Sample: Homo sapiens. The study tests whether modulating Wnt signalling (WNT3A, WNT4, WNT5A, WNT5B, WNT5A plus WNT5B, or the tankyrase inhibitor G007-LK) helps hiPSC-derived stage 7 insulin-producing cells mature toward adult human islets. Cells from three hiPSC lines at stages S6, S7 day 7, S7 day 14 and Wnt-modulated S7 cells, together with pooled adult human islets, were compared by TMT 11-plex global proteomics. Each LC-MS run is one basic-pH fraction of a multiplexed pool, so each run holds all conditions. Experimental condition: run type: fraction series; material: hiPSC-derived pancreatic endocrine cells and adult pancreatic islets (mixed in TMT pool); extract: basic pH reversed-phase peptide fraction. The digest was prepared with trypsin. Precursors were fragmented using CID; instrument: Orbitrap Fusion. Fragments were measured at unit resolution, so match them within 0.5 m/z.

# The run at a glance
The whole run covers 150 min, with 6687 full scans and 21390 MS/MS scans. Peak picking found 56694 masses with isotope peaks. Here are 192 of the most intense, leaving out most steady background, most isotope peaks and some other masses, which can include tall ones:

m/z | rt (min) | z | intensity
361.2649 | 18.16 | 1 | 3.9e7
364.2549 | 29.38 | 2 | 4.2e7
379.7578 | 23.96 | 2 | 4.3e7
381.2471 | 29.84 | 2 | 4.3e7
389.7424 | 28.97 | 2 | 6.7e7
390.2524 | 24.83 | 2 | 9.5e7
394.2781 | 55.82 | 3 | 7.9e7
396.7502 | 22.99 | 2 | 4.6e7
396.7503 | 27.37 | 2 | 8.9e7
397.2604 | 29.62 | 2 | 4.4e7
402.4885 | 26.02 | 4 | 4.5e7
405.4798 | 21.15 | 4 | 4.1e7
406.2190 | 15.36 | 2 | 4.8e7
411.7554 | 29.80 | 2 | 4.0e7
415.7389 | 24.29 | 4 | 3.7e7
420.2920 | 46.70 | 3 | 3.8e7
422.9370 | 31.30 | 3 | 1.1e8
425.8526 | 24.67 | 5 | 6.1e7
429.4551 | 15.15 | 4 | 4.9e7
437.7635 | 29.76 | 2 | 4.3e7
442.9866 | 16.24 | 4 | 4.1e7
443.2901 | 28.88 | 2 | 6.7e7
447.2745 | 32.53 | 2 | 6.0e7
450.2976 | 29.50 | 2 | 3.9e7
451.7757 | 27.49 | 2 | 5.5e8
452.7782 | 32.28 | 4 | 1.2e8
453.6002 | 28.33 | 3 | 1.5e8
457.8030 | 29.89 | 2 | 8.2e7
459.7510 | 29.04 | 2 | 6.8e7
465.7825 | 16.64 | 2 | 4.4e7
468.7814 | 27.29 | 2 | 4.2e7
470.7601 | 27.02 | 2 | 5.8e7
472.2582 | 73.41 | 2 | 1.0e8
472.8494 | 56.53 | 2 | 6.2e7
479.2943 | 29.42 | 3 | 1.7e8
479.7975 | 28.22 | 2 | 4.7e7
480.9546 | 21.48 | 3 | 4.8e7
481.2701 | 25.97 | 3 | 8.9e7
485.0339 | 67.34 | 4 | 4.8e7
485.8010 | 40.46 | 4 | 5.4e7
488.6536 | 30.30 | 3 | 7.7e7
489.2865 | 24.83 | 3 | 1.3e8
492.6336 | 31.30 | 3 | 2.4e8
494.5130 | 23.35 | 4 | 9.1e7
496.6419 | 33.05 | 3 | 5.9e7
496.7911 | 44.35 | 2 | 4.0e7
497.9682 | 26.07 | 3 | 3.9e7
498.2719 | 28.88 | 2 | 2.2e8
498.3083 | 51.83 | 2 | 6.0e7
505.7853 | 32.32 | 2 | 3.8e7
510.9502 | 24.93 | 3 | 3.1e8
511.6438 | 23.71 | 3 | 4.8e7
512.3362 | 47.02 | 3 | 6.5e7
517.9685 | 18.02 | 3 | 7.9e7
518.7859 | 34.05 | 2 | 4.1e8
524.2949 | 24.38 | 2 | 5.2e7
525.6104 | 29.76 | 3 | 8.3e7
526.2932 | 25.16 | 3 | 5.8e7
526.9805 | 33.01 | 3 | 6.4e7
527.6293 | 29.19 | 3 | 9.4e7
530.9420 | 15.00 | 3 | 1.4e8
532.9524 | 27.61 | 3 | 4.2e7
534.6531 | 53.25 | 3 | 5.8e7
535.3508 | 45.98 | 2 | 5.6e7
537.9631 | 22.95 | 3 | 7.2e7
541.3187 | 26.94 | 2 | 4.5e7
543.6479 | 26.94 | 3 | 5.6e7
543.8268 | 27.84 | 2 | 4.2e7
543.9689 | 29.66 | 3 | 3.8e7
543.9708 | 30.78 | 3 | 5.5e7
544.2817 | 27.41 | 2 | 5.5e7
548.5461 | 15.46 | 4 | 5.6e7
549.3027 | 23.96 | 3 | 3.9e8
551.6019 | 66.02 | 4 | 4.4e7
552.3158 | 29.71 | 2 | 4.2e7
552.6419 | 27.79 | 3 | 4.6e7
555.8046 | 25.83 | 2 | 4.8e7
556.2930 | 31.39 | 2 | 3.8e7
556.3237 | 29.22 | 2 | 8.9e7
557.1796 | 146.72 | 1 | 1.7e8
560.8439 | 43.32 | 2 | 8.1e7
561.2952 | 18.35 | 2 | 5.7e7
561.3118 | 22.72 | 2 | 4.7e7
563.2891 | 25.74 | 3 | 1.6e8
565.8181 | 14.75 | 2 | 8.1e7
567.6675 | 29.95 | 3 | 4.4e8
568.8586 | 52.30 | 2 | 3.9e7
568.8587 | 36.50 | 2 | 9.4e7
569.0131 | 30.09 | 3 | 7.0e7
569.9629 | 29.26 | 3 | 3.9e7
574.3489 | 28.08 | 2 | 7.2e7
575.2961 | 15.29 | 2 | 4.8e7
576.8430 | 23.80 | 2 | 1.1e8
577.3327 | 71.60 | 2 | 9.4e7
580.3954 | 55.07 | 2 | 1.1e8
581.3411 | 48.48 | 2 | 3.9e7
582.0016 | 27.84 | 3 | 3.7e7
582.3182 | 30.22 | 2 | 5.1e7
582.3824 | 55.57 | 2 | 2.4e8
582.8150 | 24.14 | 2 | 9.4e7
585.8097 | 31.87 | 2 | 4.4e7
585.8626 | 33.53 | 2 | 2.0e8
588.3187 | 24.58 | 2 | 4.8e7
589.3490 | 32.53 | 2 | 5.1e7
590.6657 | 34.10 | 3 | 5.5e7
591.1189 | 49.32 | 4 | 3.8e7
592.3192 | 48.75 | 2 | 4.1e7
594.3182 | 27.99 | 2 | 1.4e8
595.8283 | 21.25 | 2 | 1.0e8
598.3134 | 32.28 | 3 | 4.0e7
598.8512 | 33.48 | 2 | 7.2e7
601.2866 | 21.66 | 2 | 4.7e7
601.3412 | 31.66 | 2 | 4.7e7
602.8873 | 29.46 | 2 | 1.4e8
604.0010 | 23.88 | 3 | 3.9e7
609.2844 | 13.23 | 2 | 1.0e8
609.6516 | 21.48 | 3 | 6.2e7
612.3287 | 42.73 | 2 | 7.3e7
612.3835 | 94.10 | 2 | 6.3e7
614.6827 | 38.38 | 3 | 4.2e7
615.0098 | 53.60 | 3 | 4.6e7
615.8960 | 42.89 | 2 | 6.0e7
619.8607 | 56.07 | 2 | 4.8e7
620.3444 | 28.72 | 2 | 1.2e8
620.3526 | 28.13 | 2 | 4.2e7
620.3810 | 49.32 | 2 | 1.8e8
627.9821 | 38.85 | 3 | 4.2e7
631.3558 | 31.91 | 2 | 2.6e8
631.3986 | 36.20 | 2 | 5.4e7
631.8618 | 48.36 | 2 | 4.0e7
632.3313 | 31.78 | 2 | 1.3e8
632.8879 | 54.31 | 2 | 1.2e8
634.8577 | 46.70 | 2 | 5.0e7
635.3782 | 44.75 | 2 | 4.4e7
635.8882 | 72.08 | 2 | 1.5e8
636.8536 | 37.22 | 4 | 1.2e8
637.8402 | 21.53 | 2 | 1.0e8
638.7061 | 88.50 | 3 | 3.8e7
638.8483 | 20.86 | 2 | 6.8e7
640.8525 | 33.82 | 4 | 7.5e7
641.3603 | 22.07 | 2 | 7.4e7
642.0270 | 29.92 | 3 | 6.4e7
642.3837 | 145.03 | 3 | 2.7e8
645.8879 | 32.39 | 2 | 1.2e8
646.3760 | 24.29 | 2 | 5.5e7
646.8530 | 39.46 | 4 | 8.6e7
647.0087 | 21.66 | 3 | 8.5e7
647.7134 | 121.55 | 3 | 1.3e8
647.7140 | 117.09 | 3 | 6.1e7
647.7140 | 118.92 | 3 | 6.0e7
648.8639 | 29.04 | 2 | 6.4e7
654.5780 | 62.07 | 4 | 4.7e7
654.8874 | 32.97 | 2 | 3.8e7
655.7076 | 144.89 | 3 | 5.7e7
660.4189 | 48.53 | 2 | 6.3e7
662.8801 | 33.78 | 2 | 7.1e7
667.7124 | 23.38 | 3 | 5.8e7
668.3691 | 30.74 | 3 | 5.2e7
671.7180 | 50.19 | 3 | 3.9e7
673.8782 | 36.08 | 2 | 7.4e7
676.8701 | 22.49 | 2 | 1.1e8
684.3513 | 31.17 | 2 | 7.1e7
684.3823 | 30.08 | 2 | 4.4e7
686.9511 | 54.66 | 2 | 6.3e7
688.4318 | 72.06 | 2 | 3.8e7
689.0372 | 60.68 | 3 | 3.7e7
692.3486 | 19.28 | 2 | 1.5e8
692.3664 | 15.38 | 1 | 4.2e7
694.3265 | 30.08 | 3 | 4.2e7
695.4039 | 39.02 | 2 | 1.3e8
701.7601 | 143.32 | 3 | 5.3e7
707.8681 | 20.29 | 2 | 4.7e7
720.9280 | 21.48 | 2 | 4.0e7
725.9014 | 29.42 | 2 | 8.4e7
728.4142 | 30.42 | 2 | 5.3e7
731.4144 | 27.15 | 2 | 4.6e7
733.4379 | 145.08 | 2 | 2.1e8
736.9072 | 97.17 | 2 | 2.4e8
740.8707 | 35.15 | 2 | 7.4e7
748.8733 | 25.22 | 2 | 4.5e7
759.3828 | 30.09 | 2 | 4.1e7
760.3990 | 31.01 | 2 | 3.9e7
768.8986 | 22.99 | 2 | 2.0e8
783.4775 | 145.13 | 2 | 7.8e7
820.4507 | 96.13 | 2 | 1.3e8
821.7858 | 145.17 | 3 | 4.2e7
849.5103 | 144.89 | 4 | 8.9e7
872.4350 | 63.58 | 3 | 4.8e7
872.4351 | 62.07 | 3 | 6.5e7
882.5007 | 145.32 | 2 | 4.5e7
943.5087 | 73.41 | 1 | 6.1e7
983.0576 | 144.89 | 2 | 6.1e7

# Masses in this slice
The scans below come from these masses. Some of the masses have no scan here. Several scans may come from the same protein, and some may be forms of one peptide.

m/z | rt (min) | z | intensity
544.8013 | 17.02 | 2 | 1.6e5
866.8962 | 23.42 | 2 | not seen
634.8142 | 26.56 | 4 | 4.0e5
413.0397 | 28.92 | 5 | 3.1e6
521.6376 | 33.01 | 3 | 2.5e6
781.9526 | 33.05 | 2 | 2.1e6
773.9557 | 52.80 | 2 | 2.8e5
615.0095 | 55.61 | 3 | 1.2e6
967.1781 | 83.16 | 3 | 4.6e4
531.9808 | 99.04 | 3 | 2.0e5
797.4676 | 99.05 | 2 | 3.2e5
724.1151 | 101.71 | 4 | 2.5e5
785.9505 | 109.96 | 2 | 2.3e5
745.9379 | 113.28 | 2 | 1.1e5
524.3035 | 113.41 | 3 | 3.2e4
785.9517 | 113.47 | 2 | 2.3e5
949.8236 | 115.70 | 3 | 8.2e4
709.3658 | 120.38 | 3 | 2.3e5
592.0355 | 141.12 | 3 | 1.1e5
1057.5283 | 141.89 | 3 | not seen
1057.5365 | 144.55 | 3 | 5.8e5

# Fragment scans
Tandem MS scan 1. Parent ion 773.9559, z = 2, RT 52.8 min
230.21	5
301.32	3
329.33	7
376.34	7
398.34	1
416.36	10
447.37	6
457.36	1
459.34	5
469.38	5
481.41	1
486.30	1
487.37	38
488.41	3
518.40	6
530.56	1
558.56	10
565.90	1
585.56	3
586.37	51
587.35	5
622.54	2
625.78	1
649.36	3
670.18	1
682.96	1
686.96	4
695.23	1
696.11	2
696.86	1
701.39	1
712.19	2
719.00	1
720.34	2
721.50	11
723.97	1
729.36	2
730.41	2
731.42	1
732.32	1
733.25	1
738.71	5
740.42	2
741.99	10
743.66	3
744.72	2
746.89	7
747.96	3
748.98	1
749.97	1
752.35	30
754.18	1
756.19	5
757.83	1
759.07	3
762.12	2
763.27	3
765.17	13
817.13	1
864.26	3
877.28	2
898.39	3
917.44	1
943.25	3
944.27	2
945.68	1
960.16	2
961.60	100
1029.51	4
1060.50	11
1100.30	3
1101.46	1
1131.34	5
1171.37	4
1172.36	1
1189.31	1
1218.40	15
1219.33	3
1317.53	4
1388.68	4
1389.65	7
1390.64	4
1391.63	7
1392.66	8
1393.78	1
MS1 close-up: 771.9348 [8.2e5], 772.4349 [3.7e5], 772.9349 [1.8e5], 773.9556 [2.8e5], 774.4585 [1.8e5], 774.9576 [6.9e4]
Putative IDs:
1. [+229.1629]-VSAVPTNMAAK[+229.1629] (99%)
Protein: Zinc finger RNA-binding protein (ZFR, Q96KR1)
Interpreted peaks:
ion	m/z
a1	301.32
b1	329.33
y1	376.34
b2	416.36
y2	447.37
a3	459.34
b3-H2O	469.38
b3	487.37
b3 13C	488.41
y3	518.40
a4	558.56
b4	586.37
b4 13C	587.35
y4	649.36
precursor-H2O(2+)	765.17
y7	961.60
b8	1029.51
y8	1060.50

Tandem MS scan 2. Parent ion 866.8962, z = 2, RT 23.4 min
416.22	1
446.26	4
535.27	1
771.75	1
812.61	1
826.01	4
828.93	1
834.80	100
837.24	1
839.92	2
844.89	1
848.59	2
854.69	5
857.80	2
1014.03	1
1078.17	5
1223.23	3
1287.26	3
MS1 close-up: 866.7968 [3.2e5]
Putative IDs:
1. [+229.1629]-GEFM[+15.9949]TC[+57.0215]SNDATVR (60%)
Protein: WD repeat-containing protein 70 (WDR70, Q9NW82), if the peptide is right
Interpreted peaks:
ion	m/z
b2	416.22
y4	446.26
a3	535.27
precursor-H2O(2+)	857.80
b9	1287.26

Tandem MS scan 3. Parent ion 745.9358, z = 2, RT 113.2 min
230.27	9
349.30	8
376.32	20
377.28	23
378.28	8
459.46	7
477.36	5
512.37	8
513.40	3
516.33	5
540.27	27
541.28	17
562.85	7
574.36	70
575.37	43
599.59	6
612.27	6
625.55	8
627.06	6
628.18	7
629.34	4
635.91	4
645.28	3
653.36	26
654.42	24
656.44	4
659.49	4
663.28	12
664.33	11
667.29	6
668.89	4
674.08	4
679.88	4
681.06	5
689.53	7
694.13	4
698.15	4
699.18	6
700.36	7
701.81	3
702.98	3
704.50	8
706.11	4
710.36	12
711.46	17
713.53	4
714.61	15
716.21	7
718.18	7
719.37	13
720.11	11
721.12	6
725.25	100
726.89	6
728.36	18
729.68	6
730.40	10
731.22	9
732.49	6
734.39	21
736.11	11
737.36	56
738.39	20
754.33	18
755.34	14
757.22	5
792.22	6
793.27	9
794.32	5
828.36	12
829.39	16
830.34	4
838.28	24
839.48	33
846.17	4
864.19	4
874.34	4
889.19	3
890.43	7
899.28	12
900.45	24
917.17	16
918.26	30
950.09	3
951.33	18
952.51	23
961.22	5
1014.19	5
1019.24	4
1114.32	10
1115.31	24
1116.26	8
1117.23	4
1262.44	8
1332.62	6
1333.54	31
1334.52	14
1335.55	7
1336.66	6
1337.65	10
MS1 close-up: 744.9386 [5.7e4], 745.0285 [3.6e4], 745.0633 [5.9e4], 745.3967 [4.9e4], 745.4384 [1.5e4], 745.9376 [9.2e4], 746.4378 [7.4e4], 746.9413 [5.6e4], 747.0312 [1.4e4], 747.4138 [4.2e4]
Putative IDs:
1. [+229.1629]-FYLTYPTK[+229.1629] (99%)
Protein: BTB/POZ domain-containing protein KCTD14 (KCTD14, Q9BQ13)
Interpreted peaks:
ion	m/z
a1	349.30
y1	376.32
b1	377.28
b1 13C	378.28
y2	477.36
a2	512.37
b2	540.27
y3	574.36
b3	653.36
y4-H2O	719.37
y4	737.36
y4 13C	738.39
b4	754.33
y5	838.28
b5-H2O	899.28
y6	951.33
y7	1114.32

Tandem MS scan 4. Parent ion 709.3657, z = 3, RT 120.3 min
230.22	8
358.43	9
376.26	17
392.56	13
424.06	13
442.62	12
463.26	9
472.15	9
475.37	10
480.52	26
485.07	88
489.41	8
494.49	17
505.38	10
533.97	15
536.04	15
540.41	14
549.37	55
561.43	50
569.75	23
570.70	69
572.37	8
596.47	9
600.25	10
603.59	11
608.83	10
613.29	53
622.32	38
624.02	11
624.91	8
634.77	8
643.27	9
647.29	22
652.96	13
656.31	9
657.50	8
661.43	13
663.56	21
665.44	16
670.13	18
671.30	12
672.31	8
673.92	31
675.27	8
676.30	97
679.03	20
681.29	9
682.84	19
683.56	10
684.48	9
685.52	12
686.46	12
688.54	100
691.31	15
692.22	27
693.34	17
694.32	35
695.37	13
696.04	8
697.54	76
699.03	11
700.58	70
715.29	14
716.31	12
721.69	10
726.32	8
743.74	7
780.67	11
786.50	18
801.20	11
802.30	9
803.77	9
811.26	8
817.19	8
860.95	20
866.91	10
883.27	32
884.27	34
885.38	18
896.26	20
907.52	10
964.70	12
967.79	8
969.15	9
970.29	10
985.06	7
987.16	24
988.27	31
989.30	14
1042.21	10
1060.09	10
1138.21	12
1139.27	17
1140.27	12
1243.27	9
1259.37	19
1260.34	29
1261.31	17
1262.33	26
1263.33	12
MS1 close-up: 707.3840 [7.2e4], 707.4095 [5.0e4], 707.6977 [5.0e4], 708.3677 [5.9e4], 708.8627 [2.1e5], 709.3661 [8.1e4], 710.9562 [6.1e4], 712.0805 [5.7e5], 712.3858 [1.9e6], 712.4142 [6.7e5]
Putative IDs:
1. [+229.1629]-EHFASWPGTPAPILGC[+57.0215]R selected as M+1 (95%)
Protein: Protein crumbs homolog 2 (CRB2, Q5IJ48)
Interpreted peaks:
ion	m/z
b6(2+)	494.49
y4	505.38
y11(2+)	569.75
b3	643.27
y6	715.29
y7	786.50
b13(2+)	811.26
y16(2+)	884.27
b15(2+)	896.26

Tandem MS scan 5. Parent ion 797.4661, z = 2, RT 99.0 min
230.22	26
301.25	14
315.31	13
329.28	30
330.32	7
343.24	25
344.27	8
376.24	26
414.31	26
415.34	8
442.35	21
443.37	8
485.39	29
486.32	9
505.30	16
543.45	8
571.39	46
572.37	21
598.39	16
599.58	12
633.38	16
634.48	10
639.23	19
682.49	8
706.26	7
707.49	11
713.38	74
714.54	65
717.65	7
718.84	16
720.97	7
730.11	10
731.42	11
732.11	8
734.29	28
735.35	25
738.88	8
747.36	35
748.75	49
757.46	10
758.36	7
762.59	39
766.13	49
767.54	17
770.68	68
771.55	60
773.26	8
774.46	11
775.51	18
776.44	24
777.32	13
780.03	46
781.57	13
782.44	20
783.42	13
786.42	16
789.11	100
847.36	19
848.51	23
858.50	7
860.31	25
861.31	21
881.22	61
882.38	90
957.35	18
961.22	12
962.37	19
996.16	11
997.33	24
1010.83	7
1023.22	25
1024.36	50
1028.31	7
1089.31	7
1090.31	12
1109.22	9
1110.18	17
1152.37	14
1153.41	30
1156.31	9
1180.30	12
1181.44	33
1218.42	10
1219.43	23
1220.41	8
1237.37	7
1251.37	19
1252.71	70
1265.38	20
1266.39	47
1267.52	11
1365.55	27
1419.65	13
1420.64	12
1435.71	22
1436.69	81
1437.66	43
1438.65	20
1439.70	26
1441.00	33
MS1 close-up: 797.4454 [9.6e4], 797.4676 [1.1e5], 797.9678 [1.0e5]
Putative IDs:
1. [+229.1629]-VLEYLNQEK[+229.1629] (99%)
Protein: Secretogranin-2 (SCG2, P13521)
Interpreted peaks:
ion	m/z
a1	301.25
b1	329.28
y1	376.24
a2	414.31
b2	442.35
b2 13C	443.37
y2	505.30
a3	543.45
b3	571.39
b3 13C	572.37
y3	633.38
b4	734.29
y4	747.36
b5	847.36
y5	860.31

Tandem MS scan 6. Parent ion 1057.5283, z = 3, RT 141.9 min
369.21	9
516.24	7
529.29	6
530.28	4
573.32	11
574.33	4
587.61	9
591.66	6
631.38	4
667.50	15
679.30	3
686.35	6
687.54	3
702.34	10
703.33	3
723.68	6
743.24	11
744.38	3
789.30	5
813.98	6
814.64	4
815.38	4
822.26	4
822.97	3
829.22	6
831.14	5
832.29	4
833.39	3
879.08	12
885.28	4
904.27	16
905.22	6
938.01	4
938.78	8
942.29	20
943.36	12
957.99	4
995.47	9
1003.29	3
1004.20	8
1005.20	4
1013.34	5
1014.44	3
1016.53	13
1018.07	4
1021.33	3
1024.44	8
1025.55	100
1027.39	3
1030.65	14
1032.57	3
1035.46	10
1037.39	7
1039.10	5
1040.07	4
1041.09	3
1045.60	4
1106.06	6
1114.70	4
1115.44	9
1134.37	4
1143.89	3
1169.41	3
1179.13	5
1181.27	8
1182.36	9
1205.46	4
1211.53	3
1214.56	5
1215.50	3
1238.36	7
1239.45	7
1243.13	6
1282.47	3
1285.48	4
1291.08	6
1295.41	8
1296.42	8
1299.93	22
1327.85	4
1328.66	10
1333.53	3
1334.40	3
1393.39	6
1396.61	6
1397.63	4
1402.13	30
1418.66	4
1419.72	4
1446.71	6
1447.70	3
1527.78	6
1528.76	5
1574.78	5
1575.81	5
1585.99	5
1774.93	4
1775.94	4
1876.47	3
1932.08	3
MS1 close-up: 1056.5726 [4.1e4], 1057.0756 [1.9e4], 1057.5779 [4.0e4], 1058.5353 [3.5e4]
Putative IDs:
1. [+229.1629]-SQASVSDPM[+15.9949]NALQSLTGGPAAGAAGIGM[+15.9949]PPR (99%)
Protein: Mediator of RNA polymerase II transcription subunit 15 (MED15, Q96RN5)
Interpreted peaks:
ion	m/z
y3	369.21
y5	573.32
y5 13C	574.33
b11(2+)	667.50
y6	686.35
y6 13C	687.54
b5	702.34
b5 13C	703.33
y7	743.24
y7 13C	744.38
b6	789.30
b15-H2O(2+)	879.08
y9	885.28
b7	904.27
b7 13C	905.22
y10	942.29
y10 13C	943.36
b18(2+)	995.47
y11	1013.34
y11 13C	1014.44
b19-H2O(2+) or b19-NH3(2+)	1035.46
b21(2+)	1115.44
b23(2+)	1179.13
y13	1181.27
y25-H2O(2+)	1182.36
b24(2+)	1214.56
y14	1238.36
b25(2+)	1243.13
y15	1295.41
y15 13C	1296.42
b26(2+)	1299.93
b11	1333.53
b11 13C	1334.40
y16	1396.61
y16 13C	1397.63
b28(2+)	1402.13
b12	1446.71
b12 13C	1447.70
b13	1574.78
b13 13C	1575.81
b15	1774.93
b15 13C	1775.94

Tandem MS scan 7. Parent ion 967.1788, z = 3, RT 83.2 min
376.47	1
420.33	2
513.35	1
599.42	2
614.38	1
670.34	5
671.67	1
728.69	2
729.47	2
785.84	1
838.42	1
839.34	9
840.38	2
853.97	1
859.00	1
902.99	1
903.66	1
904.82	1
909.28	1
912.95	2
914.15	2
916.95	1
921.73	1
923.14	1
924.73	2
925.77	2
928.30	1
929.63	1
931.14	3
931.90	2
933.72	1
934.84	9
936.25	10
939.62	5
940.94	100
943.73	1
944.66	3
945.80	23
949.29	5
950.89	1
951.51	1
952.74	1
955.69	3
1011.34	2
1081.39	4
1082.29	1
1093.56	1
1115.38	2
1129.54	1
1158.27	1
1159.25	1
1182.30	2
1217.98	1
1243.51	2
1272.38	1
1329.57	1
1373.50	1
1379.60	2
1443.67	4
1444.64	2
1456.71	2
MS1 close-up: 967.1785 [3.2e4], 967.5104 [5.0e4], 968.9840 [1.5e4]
Putative IDs:
1. [+229.1629]-AIGQAPSNLTM[+15.9949]NPSNFATPQTHK[+229.1629] (99%)
Protein: Nuclear receptor coactivator 6 (NCOA6, Q14686)
Interpreted peaks:
ion	m/z
b4	599.42
b5	670.34
y5	839.34
y5 13C	840.38
b16-H2O(2+)	936.25
y7	1011.34
b9	1081.39
b9 13C	1082.29
y21(2+)	1243.51
b12	1443.67
b12 13C	1444.64
y11	1456.71

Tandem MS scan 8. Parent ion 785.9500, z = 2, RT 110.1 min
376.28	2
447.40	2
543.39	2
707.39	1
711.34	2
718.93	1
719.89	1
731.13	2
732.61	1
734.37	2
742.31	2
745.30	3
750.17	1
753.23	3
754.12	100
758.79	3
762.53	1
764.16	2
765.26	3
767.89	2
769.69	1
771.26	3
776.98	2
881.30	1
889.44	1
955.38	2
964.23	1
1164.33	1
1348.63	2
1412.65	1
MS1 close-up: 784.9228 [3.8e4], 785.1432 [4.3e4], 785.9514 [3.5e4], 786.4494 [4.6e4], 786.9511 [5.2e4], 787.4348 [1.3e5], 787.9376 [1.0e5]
Putative IDs:
1. [+229.1629]-LAEM[+15.9949]FSSLAK[+229.1629] (90%)
Protein: BTB/POZ domain-containing protein KCTD14 (KCTD14, Q9BQ13)
Interpreted peaks:
ion	m/z
y1	376.28
precursor-H2O(2+)	776.98

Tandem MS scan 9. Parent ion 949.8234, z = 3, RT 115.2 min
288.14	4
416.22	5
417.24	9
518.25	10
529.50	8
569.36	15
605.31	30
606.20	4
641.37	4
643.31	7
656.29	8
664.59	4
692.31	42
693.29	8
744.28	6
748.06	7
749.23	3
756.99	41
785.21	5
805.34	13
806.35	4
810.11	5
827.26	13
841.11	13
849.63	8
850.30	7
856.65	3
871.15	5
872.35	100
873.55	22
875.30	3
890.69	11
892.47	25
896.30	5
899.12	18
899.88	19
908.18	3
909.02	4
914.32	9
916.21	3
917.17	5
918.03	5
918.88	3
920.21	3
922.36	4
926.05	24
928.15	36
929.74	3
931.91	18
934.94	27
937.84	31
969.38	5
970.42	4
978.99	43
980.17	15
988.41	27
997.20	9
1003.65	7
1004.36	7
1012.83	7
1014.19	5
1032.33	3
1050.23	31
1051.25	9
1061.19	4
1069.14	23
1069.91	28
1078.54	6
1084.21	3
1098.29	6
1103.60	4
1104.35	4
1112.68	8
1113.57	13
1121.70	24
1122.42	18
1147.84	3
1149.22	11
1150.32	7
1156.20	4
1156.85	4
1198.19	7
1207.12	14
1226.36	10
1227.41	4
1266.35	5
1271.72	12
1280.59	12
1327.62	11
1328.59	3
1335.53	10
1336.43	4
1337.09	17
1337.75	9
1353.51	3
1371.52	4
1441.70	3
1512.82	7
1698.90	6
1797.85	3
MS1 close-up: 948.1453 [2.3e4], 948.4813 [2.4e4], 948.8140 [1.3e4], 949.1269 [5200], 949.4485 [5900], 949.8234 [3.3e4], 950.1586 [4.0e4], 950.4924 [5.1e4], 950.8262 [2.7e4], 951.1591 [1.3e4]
Putative IDs:
1. [+229.1629]-SVLNTQPEQTNAGEVASSLSSTEIR (99%)
Protein: Histone-lysine N-methyltransferase NSD3 (NSD3, Q9BZ95)
Interpreted peaks:
ion	m/z
y2	288.14
b2	416.22
y3	417.24
y4	518.25
y5	605.31
y5 13C	606.20
b4	643.31
y6	692.31
y6 13C	693.29
b5	744.28
b12(2+)	756.99
y7	805.34
y7 13C	806.35
b14-H2O(2+)	841.11
b6	872.35
b6 13C	873.55
b15-H2O(2+)	890.69
y8	892.47
b15(2+)	899.88
b16-H2O(2+)	926.05
b16(2+)	934.94
b17(2+)	978.99
y19(2+)	988.41
b19(2+)	1078.54
b20(2+)	1122.42
b22-H2O(2+)	1207.12
b23-H2O(2+)	1271.72
b23(2+)	1280.59
b10	1327.62
b10 13C	1328.59
y13	1335.53
y13 13C	1336.43
b24(2+)	1337.09
b11	1441.70
b12	1512.82
b14	1698.90
b15	1797.85

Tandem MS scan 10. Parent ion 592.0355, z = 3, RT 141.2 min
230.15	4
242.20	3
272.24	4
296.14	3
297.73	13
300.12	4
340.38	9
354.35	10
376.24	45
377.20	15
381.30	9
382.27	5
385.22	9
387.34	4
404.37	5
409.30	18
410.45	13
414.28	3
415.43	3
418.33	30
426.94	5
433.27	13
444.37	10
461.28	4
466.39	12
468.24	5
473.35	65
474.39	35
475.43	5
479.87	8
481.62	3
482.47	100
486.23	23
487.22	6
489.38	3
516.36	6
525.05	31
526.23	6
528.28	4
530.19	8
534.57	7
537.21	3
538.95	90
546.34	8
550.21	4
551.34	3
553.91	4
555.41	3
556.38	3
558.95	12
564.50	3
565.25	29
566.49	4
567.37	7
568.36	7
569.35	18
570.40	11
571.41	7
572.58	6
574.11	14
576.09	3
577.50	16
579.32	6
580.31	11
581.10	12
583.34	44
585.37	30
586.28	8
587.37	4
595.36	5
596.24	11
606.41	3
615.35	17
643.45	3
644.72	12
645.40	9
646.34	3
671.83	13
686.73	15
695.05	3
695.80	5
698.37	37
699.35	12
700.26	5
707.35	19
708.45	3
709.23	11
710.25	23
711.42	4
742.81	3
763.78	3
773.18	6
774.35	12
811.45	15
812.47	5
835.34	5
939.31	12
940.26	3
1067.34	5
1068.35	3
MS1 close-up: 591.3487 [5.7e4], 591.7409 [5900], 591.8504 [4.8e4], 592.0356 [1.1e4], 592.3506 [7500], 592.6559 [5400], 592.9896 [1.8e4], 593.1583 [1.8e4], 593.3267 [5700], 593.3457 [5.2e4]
Putative IDs:
1. [+229.1629]-VHQIQQILVTLPR (99%)
Protein: SLIT-ROBO Rho GTPase-activating protein 3 (SRGAP3, O43295)
Interpreted peaks:
ion	m/z
y2	272.24
b3(2+)	297.73
b4(2+)	354.35
y3	385.22
b5(2+)	418.33
y4-H2O	468.24
b6-H2O(2+)	473.35
b6(2+)	482.47
y4	486.23
y4 13C	487.22
b7(2+)	538.95
y5	585.37
y5 13C	586.28
b8(2+)	595.36
b9(2+)	644.72
y6	698.37
y6 13C	699.35
b4	707.35
b4 13C	708.45
y7	811.45
y7 13C	812.47
b5	835.34

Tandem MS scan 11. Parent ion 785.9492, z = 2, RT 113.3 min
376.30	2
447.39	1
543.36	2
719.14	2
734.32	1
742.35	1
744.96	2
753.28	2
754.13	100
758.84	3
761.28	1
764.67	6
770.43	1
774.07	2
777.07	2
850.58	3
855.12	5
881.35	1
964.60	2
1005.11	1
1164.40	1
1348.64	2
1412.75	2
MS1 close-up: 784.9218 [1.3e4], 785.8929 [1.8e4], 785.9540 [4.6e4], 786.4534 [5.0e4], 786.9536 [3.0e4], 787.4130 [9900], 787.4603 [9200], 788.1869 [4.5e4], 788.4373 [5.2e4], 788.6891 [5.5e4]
Putative IDs:
1. [+229.1629]-LAEM[+15.9949]FSSLAK[+229.1629] (90%)
Protein: BTB/POZ domain-containing protein KCTD14 (KCTD14, Q9BQ13)
Interpreted peaks:
ion	m/z
y1	376.30
y2	447.39
precursor-H2O(2+)	777.07

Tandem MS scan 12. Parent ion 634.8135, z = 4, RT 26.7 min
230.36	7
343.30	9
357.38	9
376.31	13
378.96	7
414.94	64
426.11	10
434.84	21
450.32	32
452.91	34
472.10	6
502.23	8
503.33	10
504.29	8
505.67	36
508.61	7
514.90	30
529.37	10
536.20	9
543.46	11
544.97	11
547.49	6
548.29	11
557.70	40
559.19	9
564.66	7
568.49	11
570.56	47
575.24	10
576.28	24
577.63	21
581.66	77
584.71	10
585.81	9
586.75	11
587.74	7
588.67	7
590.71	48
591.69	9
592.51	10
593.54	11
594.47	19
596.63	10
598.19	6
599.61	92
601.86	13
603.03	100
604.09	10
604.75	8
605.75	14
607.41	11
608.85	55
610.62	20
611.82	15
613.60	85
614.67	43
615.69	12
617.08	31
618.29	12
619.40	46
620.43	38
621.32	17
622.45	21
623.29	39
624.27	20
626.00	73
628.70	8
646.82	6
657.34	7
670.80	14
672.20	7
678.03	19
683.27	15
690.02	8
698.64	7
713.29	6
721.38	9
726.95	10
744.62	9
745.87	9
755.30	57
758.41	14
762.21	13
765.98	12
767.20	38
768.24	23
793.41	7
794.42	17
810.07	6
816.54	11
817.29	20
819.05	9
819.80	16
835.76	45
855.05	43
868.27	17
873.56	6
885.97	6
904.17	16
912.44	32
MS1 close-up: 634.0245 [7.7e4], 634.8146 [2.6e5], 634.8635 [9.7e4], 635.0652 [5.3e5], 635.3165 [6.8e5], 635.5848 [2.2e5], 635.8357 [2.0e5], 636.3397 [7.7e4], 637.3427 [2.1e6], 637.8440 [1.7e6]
Putative IDs:
1. [+229.1629]-FAAGHDAEGSHSHVHFDEK[+229.1629] (99%)
Protein: Adipose-secreted signaling protein (ADISSP, Q9GZN8)
Interpreted peaks:
ion	m/z
b5(2+)	357.38
y1	376.31
b6(2+)	414.94
b7(2+)	450.32
y5(2+)	452.91
b8(2+)	514.90
b9(2+)	543.46
y13(3+)	570.56
b4	576.28
b10(2+)	586.75
y14(3+)	608.85
b12-H2O(2+)	690.02
b5	713.29
y11(2+)	755.30
y4 or b13(2+)	767.20
y13(2+)	855.05
y14(2+)	912.44

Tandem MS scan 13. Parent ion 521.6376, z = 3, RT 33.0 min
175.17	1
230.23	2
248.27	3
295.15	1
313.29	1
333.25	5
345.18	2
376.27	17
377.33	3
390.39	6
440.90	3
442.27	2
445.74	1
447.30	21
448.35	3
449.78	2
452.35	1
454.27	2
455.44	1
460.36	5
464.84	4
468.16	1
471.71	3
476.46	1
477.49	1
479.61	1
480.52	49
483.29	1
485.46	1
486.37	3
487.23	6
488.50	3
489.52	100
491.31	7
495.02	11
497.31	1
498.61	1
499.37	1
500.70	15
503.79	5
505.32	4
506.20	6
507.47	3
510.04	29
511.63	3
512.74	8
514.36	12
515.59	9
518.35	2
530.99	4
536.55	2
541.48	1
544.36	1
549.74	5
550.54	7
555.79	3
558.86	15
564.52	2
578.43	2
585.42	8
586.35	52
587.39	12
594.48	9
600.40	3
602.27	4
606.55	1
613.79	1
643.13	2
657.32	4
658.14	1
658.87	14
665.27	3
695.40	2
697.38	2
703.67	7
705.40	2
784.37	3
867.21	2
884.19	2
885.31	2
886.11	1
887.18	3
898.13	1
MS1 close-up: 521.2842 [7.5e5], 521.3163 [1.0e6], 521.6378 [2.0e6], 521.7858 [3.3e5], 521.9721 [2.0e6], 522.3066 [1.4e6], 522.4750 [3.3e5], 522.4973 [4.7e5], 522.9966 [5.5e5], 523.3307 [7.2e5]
Against scan 1, this peptide measures about 15.99 Da heavier. Shared peaks include that scan's b3, b4, y1, y2 and y3.
Putative IDs:
1. [+229.1629]-VSAVPTNM[+15.9949]AAK[+229.1629] (99%)
Protein: Zinc finger RNA-binding protein (ZFR, Q96KR1)
Interpreted peaks:
ion	m/z
y1	376.27
y1 13C	377.33
y5(2+)	390.39
y2	447.30
y2 13C	448.35
y7-H2O(2+)	480.52
b3	487.23
y7(2+)	489.52
b8-H2O(2+)	514.36
y3	518.35
b9(2+)	558.86
b4	586.35
b4 13C	587.39
b10(2+)	594.48
b6	784.37

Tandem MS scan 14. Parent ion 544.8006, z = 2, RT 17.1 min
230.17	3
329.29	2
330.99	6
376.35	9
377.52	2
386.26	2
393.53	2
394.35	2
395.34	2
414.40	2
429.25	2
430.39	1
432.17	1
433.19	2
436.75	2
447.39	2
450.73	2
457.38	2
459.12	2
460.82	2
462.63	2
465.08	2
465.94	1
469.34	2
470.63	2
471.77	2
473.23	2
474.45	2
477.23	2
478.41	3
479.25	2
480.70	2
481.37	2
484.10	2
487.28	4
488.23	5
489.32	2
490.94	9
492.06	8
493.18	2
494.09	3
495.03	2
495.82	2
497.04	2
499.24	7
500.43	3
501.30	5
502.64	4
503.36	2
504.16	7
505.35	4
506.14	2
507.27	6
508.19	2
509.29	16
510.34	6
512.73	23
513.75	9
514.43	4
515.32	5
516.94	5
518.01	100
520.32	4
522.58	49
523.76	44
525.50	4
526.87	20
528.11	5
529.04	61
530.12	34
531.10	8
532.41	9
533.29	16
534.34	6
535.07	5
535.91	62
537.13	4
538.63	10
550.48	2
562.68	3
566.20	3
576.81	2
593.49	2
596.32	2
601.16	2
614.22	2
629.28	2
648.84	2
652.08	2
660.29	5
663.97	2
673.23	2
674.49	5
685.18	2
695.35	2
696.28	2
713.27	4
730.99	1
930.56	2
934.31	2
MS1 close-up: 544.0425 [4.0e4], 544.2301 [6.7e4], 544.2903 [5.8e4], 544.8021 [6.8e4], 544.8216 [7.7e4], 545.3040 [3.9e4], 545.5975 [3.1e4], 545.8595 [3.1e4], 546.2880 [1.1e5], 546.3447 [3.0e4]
Putative IDs: not identified

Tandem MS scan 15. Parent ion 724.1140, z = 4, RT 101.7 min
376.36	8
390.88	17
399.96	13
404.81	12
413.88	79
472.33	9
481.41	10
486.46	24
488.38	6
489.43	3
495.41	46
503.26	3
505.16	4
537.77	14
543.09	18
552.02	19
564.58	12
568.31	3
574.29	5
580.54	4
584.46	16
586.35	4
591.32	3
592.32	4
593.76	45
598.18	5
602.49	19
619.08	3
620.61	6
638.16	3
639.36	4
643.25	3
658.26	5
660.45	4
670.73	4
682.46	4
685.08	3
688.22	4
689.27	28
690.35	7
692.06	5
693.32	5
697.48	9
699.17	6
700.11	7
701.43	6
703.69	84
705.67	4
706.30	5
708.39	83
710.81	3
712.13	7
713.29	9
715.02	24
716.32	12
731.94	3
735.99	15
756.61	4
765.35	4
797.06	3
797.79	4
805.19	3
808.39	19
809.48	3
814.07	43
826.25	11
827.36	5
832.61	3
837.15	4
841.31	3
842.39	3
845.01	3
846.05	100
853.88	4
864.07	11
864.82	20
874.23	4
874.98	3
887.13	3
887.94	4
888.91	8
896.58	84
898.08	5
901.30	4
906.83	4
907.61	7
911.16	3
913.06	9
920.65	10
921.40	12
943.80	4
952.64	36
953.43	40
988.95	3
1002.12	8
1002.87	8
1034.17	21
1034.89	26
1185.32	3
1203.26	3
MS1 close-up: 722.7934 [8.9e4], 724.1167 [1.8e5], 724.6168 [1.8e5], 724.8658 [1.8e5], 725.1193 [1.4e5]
Putative IDs:
1. [+229.1629]-IC[+57.0215]AN[+0.9840]HYITPMM[+15.9949]ELK[+229.1629]PNAGSDR (75%)
2. [+229.1629]-IC[+57.0215]AN[+0.9840]HYITPM[+15.9949]MELK[+229.1629]PNAGSDR (20%)
Protein: Ran-specific GTPase-activating protein (RANBP1, P43487)
Interpreted peaks, taking the likeliest candidate:
ion	m/z
b5(2+)	413.88
b6(2+)	495.41
b2	503.26
y5	505.16
b7(2+)	552.02
y13(3+)	564.58
b3	574.29
y9(2+)	593.76
b8(2+)	602.49
b4	689.27
b4 13C	690.35
y7	716.32
y17(3+)	735.99
b5-H2O	808.39
b5	826.25
b5 13C	827.36
y13(2+)	846.05
y14(2+)	896.58
y15(2+)	953.43
y16(2+)	1034.89

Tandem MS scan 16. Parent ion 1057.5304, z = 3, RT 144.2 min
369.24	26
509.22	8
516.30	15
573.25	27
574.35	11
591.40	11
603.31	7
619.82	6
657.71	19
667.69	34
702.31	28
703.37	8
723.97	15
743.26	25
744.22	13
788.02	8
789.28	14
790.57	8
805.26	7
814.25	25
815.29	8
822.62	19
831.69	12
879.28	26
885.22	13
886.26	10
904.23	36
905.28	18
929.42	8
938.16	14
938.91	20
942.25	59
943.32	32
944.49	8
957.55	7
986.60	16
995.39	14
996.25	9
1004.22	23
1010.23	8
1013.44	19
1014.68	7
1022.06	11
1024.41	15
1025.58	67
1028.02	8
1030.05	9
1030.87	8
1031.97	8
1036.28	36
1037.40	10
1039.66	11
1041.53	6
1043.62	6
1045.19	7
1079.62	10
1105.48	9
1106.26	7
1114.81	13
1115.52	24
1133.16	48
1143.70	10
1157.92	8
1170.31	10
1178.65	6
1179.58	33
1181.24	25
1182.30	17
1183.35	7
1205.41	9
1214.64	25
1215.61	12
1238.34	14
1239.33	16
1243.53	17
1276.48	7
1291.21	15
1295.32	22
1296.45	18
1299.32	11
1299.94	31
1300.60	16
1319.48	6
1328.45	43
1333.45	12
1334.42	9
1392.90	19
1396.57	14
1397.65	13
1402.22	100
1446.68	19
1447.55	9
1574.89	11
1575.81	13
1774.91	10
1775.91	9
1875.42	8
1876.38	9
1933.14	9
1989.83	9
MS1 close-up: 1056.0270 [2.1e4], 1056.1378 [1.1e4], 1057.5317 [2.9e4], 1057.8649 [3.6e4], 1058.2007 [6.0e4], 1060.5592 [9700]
Same precursor as scan 6, but 2 min later. Shared peaks include scan 6's y7, y9, y10, y11, y13, y14, y15 and y16.
Putative IDs:
1. [+229.1629]-SQASVSDPM[+15.9949]NALQSLTGGPAAGAAGIGM[+15.9949]PPR (99%)
Protein: Mediator of RNA polymerase II transcription subunit 15 (MED15, Q96RN5)
Interpreted peaks:
ion	m/z
y3	369.24
b3 or y4	516.30
y5	573.25
y5 13C	574.35
y13(2+)	591.40
b4	603.31
y14(2+)	619.82
b5	702.31
b5 13C	703.37
y7	743.26
y7 13C	744.22
b13(2+)	788.02
b6	789.28
y8	814.25
y8 13C	815.29
y9	885.22
b7	904.23
b7 13C	905.28
b16-H2O(2+)	929.42
y10	942.25
y10 13C	943.32
b18-H2O(2+)	986.60
b18(2+) or y11-H2O	995.39
y11	1013.44
b20(2+)	1079.62
b21(2+)	1114.81
b22(2+)	1143.70
b23(2+)	1179.58
y13	1181.24
y13 13C	1182.30
b24-H2O(2+)	1205.41
b24(2+)	1214.64
y14	1238.34
y15	1295.32
y15 13C	1296.45
b26(2+)	1299.94
y28(2+) or b27(2+)	1328.45
b11	1333.45
b11 13C	1334.42
y16	1396.57
y16 13C	1397.65
b12	1446.68
b12 13C	1447.55
b15	1774.91
b15 13C	1775.91
b18	1989.83

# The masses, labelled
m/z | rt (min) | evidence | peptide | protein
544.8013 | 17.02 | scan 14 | not assigned | -
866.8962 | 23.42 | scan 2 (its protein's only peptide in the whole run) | [+229.1629]-GEFM[+15.9949]TC[+57.0215]SNDATVR (uncertain) | WDR70, if the peptide is right (rests on one peptide)
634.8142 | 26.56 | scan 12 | [+229.1629]-FAAGHDAEGSHSHVHFDEK[+229.1629] | ADISSP
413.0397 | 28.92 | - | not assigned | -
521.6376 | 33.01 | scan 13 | [+229.1629]-VSAVPTNM[+15.9949]AAK[+229.1629] | ZFR
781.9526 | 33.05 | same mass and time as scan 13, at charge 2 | [+229.1629]-VSAVPTNM[+15.9949]AAK[+229.1629] | ZFR
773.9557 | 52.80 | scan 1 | [+229.1629]-VSAVPTNMAAK[+229.1629] | ZFR
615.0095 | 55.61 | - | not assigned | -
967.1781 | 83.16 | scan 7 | [+229.1629]-AIGQAPSNLTM[+15.9949]NPSNFATPQTHK[+229.1629] | NCOA6
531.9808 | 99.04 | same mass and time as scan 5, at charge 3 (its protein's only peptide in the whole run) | [+229.1629]-VLEYLNQEK[+229.1629] | SCG2 (rests on one peptide)
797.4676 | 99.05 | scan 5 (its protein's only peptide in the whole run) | [+229.1629]-VLEYLNQEK[+229.1629] | SCG2 (rests on one peptide)
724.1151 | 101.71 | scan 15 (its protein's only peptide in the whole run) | [+229.1629]-IC[+57.0215]AN[+0.9840]HYITPMM[+15.9949]ELK[+229.1629]PNAGSDR (site uncertain) | RANBP1 (rests on one peptide)
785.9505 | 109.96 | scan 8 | [+229.1629]-LAEM[+15.9949]FSSLAK[+229.1629] | KCTD14
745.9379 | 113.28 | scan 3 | [+229.1629]-FYLTYPTK[+229.1629] | KCTD14
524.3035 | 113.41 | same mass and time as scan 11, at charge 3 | [+229.1629]-LAEM[+15.9949]FSSLAK[+229.1629] | KCTD14
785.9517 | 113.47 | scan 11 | [+229.1629]-LAEM[+15.9949]FSSLAK[+229.1629] | KCTD14
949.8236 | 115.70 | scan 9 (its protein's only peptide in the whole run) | [+229.1629]-SVLNTQPEQTNAGEVASSLSSTEIR | NSD3 (rests on one peptide)
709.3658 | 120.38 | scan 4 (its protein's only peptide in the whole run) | [+229.1629]-EHFASWPGTPAPILGC[+57.0215]R selected as M+1 | CRB2 (rests on one peptide)
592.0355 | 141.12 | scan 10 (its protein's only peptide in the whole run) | [+229.1629]-VHQIQQILVTLPR | SRGAP3 (rests on one peptide)
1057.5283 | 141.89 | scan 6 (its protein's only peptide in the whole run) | [+229.1629]-SQASVSDPM[+15.9949]NALQSLTGGPAAGAAGIGM[+15.9949]PPR | MED15 (rests on one peptide)
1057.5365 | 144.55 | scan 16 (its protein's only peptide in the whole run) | [+229.1629]-SQASVSDPM[+15.9949]NALQSLTGGPAAGAAGIGM[+15.9949]PPR | MED15 (rests on one peptide)

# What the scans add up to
- Scans 3, 8 and 11: 2 peptides of BTB/POZ domain-containing protein KCTD14 (KCTD14, Q9BQ13). These scans cover residues 59-68 and 232-239 of its 255 residues.